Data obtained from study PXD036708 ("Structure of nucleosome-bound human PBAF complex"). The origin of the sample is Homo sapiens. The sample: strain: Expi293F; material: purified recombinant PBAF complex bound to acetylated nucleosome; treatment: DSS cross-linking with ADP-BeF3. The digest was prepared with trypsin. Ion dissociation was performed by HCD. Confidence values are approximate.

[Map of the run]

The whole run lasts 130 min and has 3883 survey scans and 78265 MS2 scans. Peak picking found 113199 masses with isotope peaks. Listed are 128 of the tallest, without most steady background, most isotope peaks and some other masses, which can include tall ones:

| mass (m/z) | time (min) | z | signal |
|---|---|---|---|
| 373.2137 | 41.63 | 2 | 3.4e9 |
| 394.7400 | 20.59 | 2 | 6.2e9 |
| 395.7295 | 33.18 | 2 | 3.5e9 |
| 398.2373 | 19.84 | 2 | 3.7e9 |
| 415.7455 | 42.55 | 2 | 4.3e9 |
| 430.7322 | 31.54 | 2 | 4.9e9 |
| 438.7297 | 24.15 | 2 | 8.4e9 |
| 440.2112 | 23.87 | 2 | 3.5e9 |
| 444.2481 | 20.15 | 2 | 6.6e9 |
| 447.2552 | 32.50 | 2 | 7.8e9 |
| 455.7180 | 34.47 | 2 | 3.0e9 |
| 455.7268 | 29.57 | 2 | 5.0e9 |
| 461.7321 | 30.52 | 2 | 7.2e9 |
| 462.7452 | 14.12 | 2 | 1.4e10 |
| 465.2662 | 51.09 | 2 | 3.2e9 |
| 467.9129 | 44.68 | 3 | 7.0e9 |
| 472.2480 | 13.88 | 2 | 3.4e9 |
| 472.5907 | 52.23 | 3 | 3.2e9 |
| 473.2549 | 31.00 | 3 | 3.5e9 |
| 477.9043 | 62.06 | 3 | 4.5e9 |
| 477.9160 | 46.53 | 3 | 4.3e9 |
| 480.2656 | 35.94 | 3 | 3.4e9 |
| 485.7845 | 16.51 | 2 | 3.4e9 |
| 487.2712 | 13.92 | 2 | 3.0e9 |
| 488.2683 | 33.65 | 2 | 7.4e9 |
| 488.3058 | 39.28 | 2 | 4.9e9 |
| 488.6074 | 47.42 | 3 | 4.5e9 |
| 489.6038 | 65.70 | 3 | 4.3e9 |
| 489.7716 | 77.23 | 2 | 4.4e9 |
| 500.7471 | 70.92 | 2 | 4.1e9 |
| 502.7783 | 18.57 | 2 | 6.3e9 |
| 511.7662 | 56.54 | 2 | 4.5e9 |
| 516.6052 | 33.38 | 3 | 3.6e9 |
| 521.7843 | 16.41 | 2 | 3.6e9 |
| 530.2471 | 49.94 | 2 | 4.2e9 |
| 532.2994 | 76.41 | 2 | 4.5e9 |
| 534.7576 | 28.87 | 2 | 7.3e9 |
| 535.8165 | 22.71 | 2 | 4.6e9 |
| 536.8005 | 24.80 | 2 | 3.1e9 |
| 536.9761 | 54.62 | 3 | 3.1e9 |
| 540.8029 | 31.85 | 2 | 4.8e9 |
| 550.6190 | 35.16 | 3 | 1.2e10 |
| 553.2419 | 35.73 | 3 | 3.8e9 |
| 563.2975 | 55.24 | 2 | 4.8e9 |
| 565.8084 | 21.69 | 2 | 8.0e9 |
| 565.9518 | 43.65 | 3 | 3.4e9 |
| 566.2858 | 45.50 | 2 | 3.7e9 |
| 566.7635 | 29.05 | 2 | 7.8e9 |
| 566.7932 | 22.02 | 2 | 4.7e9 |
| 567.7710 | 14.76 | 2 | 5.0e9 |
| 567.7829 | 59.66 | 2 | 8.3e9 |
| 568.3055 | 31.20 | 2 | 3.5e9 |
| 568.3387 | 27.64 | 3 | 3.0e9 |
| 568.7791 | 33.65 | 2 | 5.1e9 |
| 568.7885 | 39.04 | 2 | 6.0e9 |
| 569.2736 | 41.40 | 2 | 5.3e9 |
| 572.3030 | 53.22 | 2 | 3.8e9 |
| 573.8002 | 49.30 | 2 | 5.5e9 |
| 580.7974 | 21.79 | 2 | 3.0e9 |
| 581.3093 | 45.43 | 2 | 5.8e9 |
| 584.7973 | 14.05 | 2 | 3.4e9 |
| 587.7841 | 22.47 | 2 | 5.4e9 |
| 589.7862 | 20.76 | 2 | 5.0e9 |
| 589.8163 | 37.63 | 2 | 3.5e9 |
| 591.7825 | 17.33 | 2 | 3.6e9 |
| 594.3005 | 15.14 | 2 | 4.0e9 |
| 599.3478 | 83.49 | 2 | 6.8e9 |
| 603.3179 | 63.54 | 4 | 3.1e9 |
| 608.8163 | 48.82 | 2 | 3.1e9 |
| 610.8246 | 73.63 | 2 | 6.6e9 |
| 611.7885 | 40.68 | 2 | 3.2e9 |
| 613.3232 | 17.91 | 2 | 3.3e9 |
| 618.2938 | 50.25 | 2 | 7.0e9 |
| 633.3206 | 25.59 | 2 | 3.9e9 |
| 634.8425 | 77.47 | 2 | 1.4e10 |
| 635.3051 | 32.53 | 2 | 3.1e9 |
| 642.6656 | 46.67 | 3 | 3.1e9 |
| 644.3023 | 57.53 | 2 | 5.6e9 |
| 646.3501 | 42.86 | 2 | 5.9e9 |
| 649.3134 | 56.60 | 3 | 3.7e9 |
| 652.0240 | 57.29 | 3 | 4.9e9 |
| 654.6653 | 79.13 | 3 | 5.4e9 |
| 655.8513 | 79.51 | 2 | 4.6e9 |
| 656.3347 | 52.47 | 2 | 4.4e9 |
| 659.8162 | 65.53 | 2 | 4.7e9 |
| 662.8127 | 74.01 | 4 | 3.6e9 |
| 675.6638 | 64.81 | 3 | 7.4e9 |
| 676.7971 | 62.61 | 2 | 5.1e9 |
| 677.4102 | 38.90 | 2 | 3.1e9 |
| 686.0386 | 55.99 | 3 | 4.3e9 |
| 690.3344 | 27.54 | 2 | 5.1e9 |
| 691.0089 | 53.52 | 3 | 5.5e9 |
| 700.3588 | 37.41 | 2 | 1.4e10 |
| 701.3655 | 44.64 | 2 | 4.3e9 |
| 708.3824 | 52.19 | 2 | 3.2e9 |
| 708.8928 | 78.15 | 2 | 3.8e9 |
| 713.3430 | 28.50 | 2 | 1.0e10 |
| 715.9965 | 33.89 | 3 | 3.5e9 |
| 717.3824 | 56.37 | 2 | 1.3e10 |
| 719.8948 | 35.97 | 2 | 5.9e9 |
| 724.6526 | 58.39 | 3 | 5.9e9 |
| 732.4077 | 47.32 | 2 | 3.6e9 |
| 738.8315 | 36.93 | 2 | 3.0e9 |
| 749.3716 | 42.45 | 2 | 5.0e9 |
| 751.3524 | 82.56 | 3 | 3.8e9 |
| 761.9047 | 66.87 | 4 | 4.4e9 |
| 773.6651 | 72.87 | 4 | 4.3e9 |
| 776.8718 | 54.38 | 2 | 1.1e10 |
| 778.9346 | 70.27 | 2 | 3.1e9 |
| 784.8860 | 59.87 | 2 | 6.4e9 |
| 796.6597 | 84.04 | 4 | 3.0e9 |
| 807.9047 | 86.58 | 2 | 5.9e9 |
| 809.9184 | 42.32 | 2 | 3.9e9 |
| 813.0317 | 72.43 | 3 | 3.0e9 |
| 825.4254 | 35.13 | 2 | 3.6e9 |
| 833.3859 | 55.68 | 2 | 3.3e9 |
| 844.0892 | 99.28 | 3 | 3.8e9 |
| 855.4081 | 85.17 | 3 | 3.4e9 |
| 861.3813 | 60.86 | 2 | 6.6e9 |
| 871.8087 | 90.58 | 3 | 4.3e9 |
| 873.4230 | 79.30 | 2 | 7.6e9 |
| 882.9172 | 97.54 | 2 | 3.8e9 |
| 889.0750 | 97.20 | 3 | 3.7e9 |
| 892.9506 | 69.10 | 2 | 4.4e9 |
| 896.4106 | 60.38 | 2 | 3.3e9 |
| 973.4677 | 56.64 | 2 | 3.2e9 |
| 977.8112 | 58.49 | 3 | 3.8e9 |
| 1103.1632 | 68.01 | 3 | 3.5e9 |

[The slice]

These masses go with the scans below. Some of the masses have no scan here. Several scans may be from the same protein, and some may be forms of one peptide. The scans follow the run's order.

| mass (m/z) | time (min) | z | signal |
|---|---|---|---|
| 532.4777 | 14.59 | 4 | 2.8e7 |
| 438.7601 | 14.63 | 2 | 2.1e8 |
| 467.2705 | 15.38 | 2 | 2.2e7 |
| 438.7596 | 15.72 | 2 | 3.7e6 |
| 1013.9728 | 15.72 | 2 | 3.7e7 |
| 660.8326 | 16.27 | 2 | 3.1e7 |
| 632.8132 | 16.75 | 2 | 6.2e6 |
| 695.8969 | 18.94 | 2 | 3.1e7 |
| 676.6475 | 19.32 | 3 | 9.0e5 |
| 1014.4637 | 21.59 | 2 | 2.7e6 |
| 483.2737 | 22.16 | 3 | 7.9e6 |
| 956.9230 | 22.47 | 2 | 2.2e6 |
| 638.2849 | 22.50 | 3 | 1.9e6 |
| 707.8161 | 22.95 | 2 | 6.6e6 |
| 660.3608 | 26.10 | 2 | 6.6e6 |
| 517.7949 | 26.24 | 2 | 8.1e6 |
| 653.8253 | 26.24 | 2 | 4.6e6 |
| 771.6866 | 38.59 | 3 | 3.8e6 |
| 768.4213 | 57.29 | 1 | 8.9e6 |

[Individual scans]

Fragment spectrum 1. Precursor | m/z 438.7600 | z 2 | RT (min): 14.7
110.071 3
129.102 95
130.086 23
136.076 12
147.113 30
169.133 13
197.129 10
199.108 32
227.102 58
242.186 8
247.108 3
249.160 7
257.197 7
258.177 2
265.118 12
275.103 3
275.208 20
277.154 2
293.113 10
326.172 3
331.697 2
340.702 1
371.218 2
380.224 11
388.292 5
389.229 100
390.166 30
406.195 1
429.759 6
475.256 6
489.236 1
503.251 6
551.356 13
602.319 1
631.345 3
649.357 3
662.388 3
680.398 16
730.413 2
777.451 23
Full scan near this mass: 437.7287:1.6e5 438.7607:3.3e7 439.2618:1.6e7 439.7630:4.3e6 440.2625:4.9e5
Suggested sequence: VPEYIKK [very strong]
Annotation:
y1-H2O: 129.102
y1-NH3: 130.086
immonium Y: 136.076
y1: 147.113
a2: 169.133
b2: 197.129
int. PE-CO: 199.108
int. PE: 227.102
int. IK: 242.186
int. YI-CO: 249.160
y2-H2O: 257.197
int. EY-CO: 265.118
int. EY-H2O: 275.103
y2: 275.208
int. YI: 277.154
int. EY: 293.113
b3: 326.172
y5-H2O 2+: 331.697
y5 2+: 340.702
y6-H2O 2+: 380.224
y3: 388.292
y6 2+: 389.229
int. PEY: 390.166
int. EYI: 406.195
precursor-H2O 2+: 429.759
b4: 489.236
int. PEYI: 503.251
y4: 551.356
b5: 602.319
int. PEYIK: 631.345
y5-H2O: 662.388
y5: 680.398
b6: 730.413
y6: 777.451

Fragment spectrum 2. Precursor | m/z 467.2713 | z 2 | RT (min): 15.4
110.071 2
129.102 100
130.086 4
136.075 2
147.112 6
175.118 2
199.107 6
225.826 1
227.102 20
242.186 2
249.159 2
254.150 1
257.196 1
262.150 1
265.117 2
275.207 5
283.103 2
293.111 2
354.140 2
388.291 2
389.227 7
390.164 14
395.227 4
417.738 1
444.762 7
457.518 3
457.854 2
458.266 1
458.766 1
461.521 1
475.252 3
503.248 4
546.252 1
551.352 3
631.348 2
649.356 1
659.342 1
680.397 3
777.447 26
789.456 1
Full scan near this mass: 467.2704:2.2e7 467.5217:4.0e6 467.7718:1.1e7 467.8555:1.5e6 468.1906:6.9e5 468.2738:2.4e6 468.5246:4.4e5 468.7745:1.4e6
Relative to scan 1, this peptide measures about 57.02 Da heavier. Shared peaks include that scan's y1, y2, y3, y4, y5, y6 and y6 2+. Moved by the same mass: that scan's b2 to 254.150, b4 to 546.252, b5 to 659.342.
Suggested sequence: (cam)-VPEYIKK [strong]
Annotation:
a1: 129.102
y1-NH3: 130.086
immonium Y: 136.075
y1: 147.112
int. PE-CO: 199.107
int. PE: 227.102
int. IK: 242.186
b2: 254.150
y2-H2O: 257.196
int. EY-CO: 265.117
y2: 275.207
int. EY: 293.111
y3: 388.291
y6 2+: 389.227
int. PEY: 390.164
precursor-H2O 2+: 458.266
precursor-H2O 2+ M+1: 458.766
int. PEYI: 503.248
b4: 546.252
y4: 551.352
b5: 659.342
y5: 680.397
y6: 777.447

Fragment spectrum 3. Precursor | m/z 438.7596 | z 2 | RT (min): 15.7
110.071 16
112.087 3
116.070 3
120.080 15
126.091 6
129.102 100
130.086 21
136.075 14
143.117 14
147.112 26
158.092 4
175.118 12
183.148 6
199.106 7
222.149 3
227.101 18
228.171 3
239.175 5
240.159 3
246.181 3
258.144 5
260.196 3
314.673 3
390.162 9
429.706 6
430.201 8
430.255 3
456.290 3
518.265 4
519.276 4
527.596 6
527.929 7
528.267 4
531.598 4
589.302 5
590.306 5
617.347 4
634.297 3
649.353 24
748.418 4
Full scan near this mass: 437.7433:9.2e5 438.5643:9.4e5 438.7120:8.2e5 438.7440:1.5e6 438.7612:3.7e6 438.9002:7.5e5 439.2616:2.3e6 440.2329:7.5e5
Suggested sequence: KVPEYIK [strong]
Annotation:
y1-H2O: 129.102
y1-NH3: 130.086
immonium Y: 136.075
y1: 147.112
b2: 228.171
y2: 260.196
int. PEY: 390.162
y5: 649.353
y6: 748.418

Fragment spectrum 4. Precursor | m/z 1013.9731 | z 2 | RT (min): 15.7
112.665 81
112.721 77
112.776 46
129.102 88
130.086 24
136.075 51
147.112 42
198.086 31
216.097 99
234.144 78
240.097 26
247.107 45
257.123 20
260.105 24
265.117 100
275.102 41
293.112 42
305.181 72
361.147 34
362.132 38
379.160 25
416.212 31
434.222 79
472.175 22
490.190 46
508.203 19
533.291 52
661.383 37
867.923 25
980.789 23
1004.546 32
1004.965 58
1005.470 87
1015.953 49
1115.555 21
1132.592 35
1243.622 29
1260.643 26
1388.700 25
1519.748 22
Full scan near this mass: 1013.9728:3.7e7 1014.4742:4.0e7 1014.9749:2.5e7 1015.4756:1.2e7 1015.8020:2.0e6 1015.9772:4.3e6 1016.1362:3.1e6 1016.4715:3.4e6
Suggested sequence: EYSQMQQQNTQKVEASK [very strong]
Annotation:
y1-H2O: 129.102
y1-NH3: 130.086
immonium Y: 136.075
y1: 147.112
int. SQ-H2O: 198.086
int. SQ: 216.097
y2: 234.144
int. QQ: 257.123
int. QM: 260.105
a2: 265.117
b2-H2O: 275.102
b2: 293.112
y3: 305.181
int. YSQ-H2O: 361.147
b3-H2O: 362.132
int. YSQ: 379.160
y4-H2O: 416.212
y4: 434.222
b4-H2O: 490.190
b4: 508.203
y5: 533.291
y6: 661.383
y15 2+: 867.923
precursor-H2O 2+: 1004.965
precursor-NH3 2+: 1005.470
y10-NH3: 1115.555
y10: 1132.592
y11-NH3: 1243.622
y11: 1260.643
y12: 1388.700
y13: 1519.748

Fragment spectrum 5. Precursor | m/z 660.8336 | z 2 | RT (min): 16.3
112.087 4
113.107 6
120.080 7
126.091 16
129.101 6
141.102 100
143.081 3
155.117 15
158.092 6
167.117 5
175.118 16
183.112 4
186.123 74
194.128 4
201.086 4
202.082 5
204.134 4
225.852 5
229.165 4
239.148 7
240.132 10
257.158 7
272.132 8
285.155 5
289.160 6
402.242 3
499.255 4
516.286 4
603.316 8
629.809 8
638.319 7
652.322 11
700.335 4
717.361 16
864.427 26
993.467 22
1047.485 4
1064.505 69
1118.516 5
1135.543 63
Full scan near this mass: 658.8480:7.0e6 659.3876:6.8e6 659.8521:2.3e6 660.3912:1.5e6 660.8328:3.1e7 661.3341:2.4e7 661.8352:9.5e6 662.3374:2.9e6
Suggested sequence: (cam)-KAAEFNSNLNR [moderate]; K(cam)AAEFNSNLNR [very weak]
Annotation under the best match:
immonium R-NH3: 112.087
immonium F: 120.080
int. AA: 143.081
y1-NH3: 158.092
y1: 175.118
b1: 186.123
int. AE: 201.086
int. NS: 202.082
a2: 229.165
b2-H2O: 239.148
b2-NH3: 240.132
b2: 257.158
y2-NH3: 272.132
y2: 289.160
y3: 402.242
y4-NH3: 499.255
y4: 516.286
y5: 603.316
precursor-NH3 2+: 652.322
b6-H2O: 700.335
y6: 717.361
y7: 864.427
y8: 993.467
y9-NH3: 1047.485
y9: 1064.505
y10-NH3: 1118.516
y10: 1135.543

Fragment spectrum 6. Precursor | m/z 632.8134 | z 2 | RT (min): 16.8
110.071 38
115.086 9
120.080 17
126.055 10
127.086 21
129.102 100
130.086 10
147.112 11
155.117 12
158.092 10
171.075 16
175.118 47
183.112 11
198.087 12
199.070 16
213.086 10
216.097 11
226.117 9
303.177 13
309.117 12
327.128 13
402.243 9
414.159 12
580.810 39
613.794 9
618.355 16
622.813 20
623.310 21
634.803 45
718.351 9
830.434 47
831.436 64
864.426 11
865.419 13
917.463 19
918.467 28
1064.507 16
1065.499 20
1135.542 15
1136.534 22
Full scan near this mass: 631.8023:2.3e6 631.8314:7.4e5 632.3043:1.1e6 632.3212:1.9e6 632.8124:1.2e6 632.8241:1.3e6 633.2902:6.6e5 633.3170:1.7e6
Suggested sequence: KAAEFNSN(deam)LNR [weak]; KAAEFNSNLN(deam)R [very weak]; KAAEFN(deam)SNLNR [very weak]
Annotation under the best match:
immonium F: 120.080
y1-NH3: 158.092
y1: 175.118
b2-NH3: 183.112
y3: 402.243
y6: 718.351
y7: 865.419
y9: 1065.499
y10: 1136.534

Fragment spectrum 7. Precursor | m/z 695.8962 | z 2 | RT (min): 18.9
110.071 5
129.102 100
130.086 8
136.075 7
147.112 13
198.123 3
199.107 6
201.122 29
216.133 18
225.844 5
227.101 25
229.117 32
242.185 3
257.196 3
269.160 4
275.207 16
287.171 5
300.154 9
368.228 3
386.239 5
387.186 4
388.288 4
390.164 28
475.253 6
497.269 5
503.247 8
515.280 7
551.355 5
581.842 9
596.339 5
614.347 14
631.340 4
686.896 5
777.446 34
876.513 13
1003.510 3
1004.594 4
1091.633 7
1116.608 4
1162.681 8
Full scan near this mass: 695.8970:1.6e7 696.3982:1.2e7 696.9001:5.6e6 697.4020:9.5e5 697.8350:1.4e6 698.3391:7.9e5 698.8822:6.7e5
Relative to scan 2, this peptide measures about 457.25 Da heavier. The peaks in common include that scan's y1, y2, y3, y4 and y6. Moved by the same mass: that scan's b4 to 1003.510 (b9 here).
Suggested sequence: VEASKVPEYIKK [very strong]
Annotation:
y1-H2O: 129.102
y1-NH3: 130.086
immonium Y: 136.075
y1: 147.112
int. SK-H2O: 198.123
int. PE-CO: 199.107
a2: 201.122
int. SK: 216.133
int. PE: 227.101
b2: 229.117
int. IK: 242.185
y2-H2O: 257.196
int. ASK-H2O: 269.160
y2: 275.207
int. ASK: 287.171
b3: 300.154
int. ASKV: 386.239
b4: 387.186
y3: 388.288
int. PEY: 390.164
b5-H2O: 497.269
int. PEYI: 503.247
b5: 515.280
y4: 551.355
y10 2+: 581.842
b6-H2O: 596.339
b6: 614.347
int. PEYIK: 631.340
precursor-H2O 2+: 686.896
y6: 777.446
y7: 876.513
b9: 1003.510
y9: 1091.633
y10: 1162.681

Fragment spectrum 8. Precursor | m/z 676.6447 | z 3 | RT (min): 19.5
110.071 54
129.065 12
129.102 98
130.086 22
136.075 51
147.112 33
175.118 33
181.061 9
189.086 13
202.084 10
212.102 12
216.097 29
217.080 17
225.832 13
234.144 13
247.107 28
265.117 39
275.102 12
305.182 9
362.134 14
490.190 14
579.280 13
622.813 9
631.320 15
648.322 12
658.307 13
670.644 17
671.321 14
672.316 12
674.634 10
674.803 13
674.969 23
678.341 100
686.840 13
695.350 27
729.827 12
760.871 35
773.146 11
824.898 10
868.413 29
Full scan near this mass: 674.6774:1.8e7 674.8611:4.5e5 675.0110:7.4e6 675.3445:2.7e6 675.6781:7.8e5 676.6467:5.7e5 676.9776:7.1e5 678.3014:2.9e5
Against scan 4, this peptide measures about 0.98 Da heavier. The peaks in common include that scan's y1, y2 and y3. Shifted by that mass, divided by the ion's charge: that scan's y15 2+ to 868.413.
Suggested sequence: EYSQMQQQN(deam)TQKVEASK [weak]; EYSQMQQ(deam)QNTQKVEASK [very weak]; EYSQMQQQ(deam)NTQKVEASK [very weak]; EYSQMQQQNTQ(deam)KVEASK [very weak]
Annotation under the best match:
y1-H2O: 129.102
y1-NH3: 130.086
immonium Y: 136.075
y1: 147.112
y2: 234.144
a2: 265.117
b2-H2O: 275.102
y3: 305.182
b3-H2O: 362.134
b4-H2O: 490.190
y15 3+: 579.280
y11-NH3 2+: 622.813
y11 2+: 631.320
precursor-H2O 3+: 670.644
y12-NH3 2+: 686.840
y12 2+: 695.350
y13 2+: 760.871
y14 2+: 824.898
y15 2+: 868.413

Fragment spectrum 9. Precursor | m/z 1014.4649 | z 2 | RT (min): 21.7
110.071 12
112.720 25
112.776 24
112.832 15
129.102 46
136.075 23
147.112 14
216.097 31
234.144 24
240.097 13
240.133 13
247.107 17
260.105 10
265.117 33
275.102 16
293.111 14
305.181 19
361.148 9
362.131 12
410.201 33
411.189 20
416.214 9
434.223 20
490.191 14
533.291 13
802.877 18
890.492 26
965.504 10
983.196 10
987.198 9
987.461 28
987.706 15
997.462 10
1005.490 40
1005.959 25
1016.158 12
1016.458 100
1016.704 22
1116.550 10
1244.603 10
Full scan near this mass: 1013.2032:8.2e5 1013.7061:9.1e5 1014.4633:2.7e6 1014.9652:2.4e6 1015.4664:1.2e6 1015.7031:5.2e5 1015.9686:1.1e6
Relative to scan 4, this peptide measures about 0.98 Da heavier. Recurring here: that scan's b2, y1, y2, y3, y4 and y5.
Suggested sequence: EYSQMQQQN(deam)TQKVEASK [strong]
Annotation:
y1-H2O: 129.102
immonium Y: 136.075
y1: 147.112
y2: 234.144
a2: 265.117
b2-H2O: 275.102
b2: 293.111
y3: 305.181
b3-H2O: 362.131
y4-H2O: 416.214
y4: 434.223
b4-H2O: 490.191
y5: 533.291
y8: 890.492
precursor-NH3 2+: 1005.959
y10-NH3: 1116.550
y11-NH3: 1244.603

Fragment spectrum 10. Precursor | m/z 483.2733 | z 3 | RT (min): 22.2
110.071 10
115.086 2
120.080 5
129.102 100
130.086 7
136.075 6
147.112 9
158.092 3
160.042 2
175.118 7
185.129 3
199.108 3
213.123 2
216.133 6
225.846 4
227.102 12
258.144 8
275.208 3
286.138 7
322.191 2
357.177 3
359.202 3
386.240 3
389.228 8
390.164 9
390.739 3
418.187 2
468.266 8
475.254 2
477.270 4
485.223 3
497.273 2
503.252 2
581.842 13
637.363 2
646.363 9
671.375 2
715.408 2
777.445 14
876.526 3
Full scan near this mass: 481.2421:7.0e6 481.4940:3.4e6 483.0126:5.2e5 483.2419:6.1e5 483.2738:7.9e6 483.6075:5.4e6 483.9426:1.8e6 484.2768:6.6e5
Compared with scan 7, the neutral mass is about 57.02 Da heavier. Shared peaks include that scan's y1, y2, y6, y7 and y10 2+. Moved by the same mass: scan 7's b2 to 286.138, b3 to 357.177, b6 to 671.375.
Suggested sequence: (cam)-VEASKVPEYIKK [strong]
Annotation:
a1: 129.102
y1-NH3: 130.086
immonium Y: 136.075
y1: 147.112
int. PE-CO: 199.108
int. SK: 216.133
int. PE: 227.102
a2: 258.144
y2: 275.208
b2: 286.138
b3: 357.177
int. ASKV: 386.240
y6 2+: 389.228
int. PEY: 390.164
precursor-H2O 3+: 477.270
y10 2+: 581.842
y11-H2O 2+: 637.363
y11 2+: 646.363
b6: 671.375
y6: 777.445
y7: 876.526

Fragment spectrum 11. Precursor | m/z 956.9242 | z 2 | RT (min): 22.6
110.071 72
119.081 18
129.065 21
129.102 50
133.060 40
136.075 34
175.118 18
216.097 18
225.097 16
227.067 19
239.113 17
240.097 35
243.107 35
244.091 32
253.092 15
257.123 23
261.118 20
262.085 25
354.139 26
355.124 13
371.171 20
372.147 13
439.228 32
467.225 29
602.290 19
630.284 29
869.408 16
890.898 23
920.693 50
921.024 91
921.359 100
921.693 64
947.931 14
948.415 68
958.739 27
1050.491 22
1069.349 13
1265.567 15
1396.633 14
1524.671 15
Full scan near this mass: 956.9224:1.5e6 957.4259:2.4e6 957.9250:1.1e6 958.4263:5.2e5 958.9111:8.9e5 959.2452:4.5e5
Suggested sequence: ITDHYKEYSQMQQQN [very strong]
Annotation:
immonium H: 110.071
y1: 133.060
immonium Y: 136.075
y2-H2O: 243.107
y2-NH3: 244.091
y2: 261.118
int. TDH: 354.139
y3-NH3: 372.147
a4: 439.228
b4: 467.225
a5: 602.290
b5: 630.284
b7-H2O: 869.408
b14 2+: 890.898
precursor-H2O 2+: 947.931
precursor-NH3 2+: 948.415
b8: 1050.491
b10: 1265.567
b11: 1396.633
b12: 1524.671

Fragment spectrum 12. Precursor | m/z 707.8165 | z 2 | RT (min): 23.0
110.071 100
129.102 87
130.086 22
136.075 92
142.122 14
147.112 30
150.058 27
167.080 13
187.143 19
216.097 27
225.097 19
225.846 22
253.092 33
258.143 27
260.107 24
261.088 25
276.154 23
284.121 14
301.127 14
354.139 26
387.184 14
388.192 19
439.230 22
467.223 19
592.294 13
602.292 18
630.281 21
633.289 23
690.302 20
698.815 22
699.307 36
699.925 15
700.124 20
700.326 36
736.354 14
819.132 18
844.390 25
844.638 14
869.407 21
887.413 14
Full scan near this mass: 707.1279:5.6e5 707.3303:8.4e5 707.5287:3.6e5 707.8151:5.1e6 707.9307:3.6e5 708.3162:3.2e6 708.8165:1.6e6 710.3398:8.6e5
Suggested sequence: ITDHYKEYSQM [moderate]
Annotation:
immonium H: 110.071
immonium Y: 136.075
y1: 150.058
a2: 187.143
y2-H2O: 260.107
y2-NH3: 261.088
int. TDH: 354.139
a4: 439.230
b4: 467.223
a5: 602.292
b5: 630.281
b10 2+: 633.289
precursor-H2O 2+: 698.815
precursor-NH3 2+: 699.307
b7-H2O: 869.407
b7: 887.413

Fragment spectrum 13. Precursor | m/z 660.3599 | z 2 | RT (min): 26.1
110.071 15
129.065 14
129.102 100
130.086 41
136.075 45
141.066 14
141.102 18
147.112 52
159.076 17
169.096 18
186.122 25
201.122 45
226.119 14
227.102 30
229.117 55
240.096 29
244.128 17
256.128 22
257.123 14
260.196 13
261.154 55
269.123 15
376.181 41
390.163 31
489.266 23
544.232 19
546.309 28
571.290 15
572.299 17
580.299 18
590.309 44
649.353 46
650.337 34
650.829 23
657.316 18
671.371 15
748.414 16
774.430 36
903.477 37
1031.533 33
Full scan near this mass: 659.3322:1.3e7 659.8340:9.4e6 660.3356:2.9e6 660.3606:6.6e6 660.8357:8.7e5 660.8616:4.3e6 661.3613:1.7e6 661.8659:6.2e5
Compared with scan 7, this peptide measures about 71.07 Da lighter. Shared peaks include scan 7's b2 and y1. Shifted by that mass, divided by the ion's charge: scan 7's y10 2+ to 546.309 (y9 2+ here).
Suggested sequence: VEASK(cam)VPEYIK [moderate]
Annotation:
y1-H2O: 129.102
y1-NH3: 130.086
immonium Y: 136.075
y1: 147.112
a2: 201.122
b2: 229.117
y2: 260.196
int. PEY: 390.163
y9 2+: 546.309
b5: 572.299
y5: 649.353
b6: 671.371
y6: 748.414

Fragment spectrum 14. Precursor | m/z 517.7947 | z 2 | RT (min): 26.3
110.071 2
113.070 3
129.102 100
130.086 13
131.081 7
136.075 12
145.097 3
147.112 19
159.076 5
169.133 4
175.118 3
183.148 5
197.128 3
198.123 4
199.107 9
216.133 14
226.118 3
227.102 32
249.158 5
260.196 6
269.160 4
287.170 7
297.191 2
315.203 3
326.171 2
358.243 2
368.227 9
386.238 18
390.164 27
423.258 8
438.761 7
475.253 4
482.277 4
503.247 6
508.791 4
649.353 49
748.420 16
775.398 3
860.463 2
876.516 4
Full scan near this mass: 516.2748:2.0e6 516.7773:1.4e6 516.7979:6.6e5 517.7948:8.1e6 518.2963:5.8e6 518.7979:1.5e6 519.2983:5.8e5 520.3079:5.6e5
Relative to scan 3, the neutral mass is about 158.07 Da heavier. Recurring here: scan 3's y1, y2, y5 and y6. Moved by the same mass: scan 3's b2 to 386.238 (b4 here).
Suggested sequence: ASKVPEYIK [very strong]
Annotation:
y1-H2O: 129.102
y1-NH3: 130.086
a2: 131.081
immonium Y: 136.075
y1: 147.112
b2: 159.076
int. VP-CO: 169.133
int. VP: 197.128
int. SK-H2O: 198.123
int. PE-CO: 199.107
int. SK: 216.133
int. PE: 227.102
y2: 260.196
b3-H2O: 269.160
b3: 287.170
int. SKV-H2O: 297.191
int. SKV: 315.203
int. VPE: 326.171
a4: 358.243
b4-H2O: 368.227
b4: 386.238
int. PEY: 390.164
y3: 423.258
y7 2+: 438.761
y8 2+: 482.277
int. PEYI: 503.247
precursor-H2O 2+: 508.791
y5: 649.353
y6: 748.420
b7: 775.398
y7: 876.516

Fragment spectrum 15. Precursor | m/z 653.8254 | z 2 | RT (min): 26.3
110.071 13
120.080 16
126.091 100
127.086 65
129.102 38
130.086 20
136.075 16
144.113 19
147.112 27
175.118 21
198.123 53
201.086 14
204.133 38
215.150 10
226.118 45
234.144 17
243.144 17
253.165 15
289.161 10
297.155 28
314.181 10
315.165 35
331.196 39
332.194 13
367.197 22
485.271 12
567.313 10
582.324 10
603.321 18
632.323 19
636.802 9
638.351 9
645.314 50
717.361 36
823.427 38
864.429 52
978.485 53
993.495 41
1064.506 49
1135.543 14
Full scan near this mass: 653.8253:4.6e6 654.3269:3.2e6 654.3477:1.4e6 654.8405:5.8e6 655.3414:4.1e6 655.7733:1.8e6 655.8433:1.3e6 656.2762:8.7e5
Suggested sequence: (carb)-KAAEFNSNLNR [weak]; K(carb)AAEFNSNLNR [very weak]
Annotation under the best match:
immonium F: 120.080
a1: 144.113
y1: 175.118
a2: 215.150
b2-NH3: 226.118
b2: 243.144
y2: 289.161
b3-NH3: 297.155
b3: 314.181
int. SNL: 315.165
y5: 603.321
precursor-NH3 2+: 645.314
y6: 717.361
y7: 864.429
y9: 1064.506
y10: 1135.543

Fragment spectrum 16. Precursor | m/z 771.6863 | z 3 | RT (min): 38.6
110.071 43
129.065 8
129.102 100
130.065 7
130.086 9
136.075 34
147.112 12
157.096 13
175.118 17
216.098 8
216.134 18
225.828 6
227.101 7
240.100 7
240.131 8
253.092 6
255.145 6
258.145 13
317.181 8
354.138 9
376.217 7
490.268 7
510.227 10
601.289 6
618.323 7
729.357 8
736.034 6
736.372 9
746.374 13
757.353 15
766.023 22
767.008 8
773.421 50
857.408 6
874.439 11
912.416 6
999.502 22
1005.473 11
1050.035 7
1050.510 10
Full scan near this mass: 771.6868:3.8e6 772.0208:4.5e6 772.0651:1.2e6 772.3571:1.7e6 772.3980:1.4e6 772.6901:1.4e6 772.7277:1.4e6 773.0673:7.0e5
Suggested sequence: (carb)-ITDHYKEYSQMQQQNTQK [strong]
Annotation:
immonium H: 110.071
a1: 129.102
y1-NH3: 130.086
immonium Y: 136.075
y1: 147.112
b1: 157.096
int. SQ: 216.098
b2-H2O: 240.131
int. DH: 253.092
b2: 258.145
int. TDH: 354.138
y3: 376.217
y4: 490.268
b4: 510.227
y5-NH3: 601.289
y5: 618.323
y6-NH3: 729.357
y6: 746.374
precursor-NH3 3+: 766.023
y7-NH3: 857.408
y7: 874.439
b14 2+: 912.416
y8: 1005.473

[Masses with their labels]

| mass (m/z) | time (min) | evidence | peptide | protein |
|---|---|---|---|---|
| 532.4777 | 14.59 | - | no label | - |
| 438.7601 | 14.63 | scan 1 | VPEYIKK | PHF10 |
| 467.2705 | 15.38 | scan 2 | (cam)-VPEYIKK | PHF10 |
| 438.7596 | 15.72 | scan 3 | KVPEYIK | PHF10 |
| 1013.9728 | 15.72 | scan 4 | EYSQMQQQNTQKVEASK | PHF10 |
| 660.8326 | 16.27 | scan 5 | (cam)-KAAEFNSNLNR (site uncertain) | PHF10 |
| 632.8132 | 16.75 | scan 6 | KAAEFNSN(deam)LNR (site uncertain) | PHF10 |
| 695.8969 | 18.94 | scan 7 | VEASKVPEYIKK | PHF10 |
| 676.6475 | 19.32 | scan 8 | EYSQMQQQN(deam)TQKVEASK (site uncertain) | PHF10 |
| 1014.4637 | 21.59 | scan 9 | EYSQMQQQN(deam)TQKVEASK | PHF10 |
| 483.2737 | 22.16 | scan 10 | (cam)-VEASKVPEYIKK | PHF10 |
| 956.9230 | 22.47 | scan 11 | ITDHYKEYSQMQQQN | PHF10 |
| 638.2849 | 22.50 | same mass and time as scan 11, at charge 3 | ITDHYKEYSQMQQQN | PHF10 |
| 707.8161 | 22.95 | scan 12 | ITDHYKEYSQM (uncertain) | PHF10, if the peptide is right |
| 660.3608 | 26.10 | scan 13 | VEASK(cam)VPEYIK (uncertain) | PHF10, if the peptide is right |
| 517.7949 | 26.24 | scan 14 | ASKVPEYIK | PHF10 |
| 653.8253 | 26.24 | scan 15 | (carb)-KAAEFNSNLNR (site uncertain) | PHF10 |
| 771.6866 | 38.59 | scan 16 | (carb)-ITDHYKEYSQMQQQNTQK | PHF10 |
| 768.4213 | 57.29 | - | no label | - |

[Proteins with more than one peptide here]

- Scans 1, 2, 3, 4, 5, 6, 7, 8, 9, 10, 11, 14, 15 and 16: 8 peptides of PHD finger protein 10 (PHF10, Q8WUB8). These scans cover residues 173-202 and 206-216 of its 498 residues. Scans 12 and 13 may belong here too.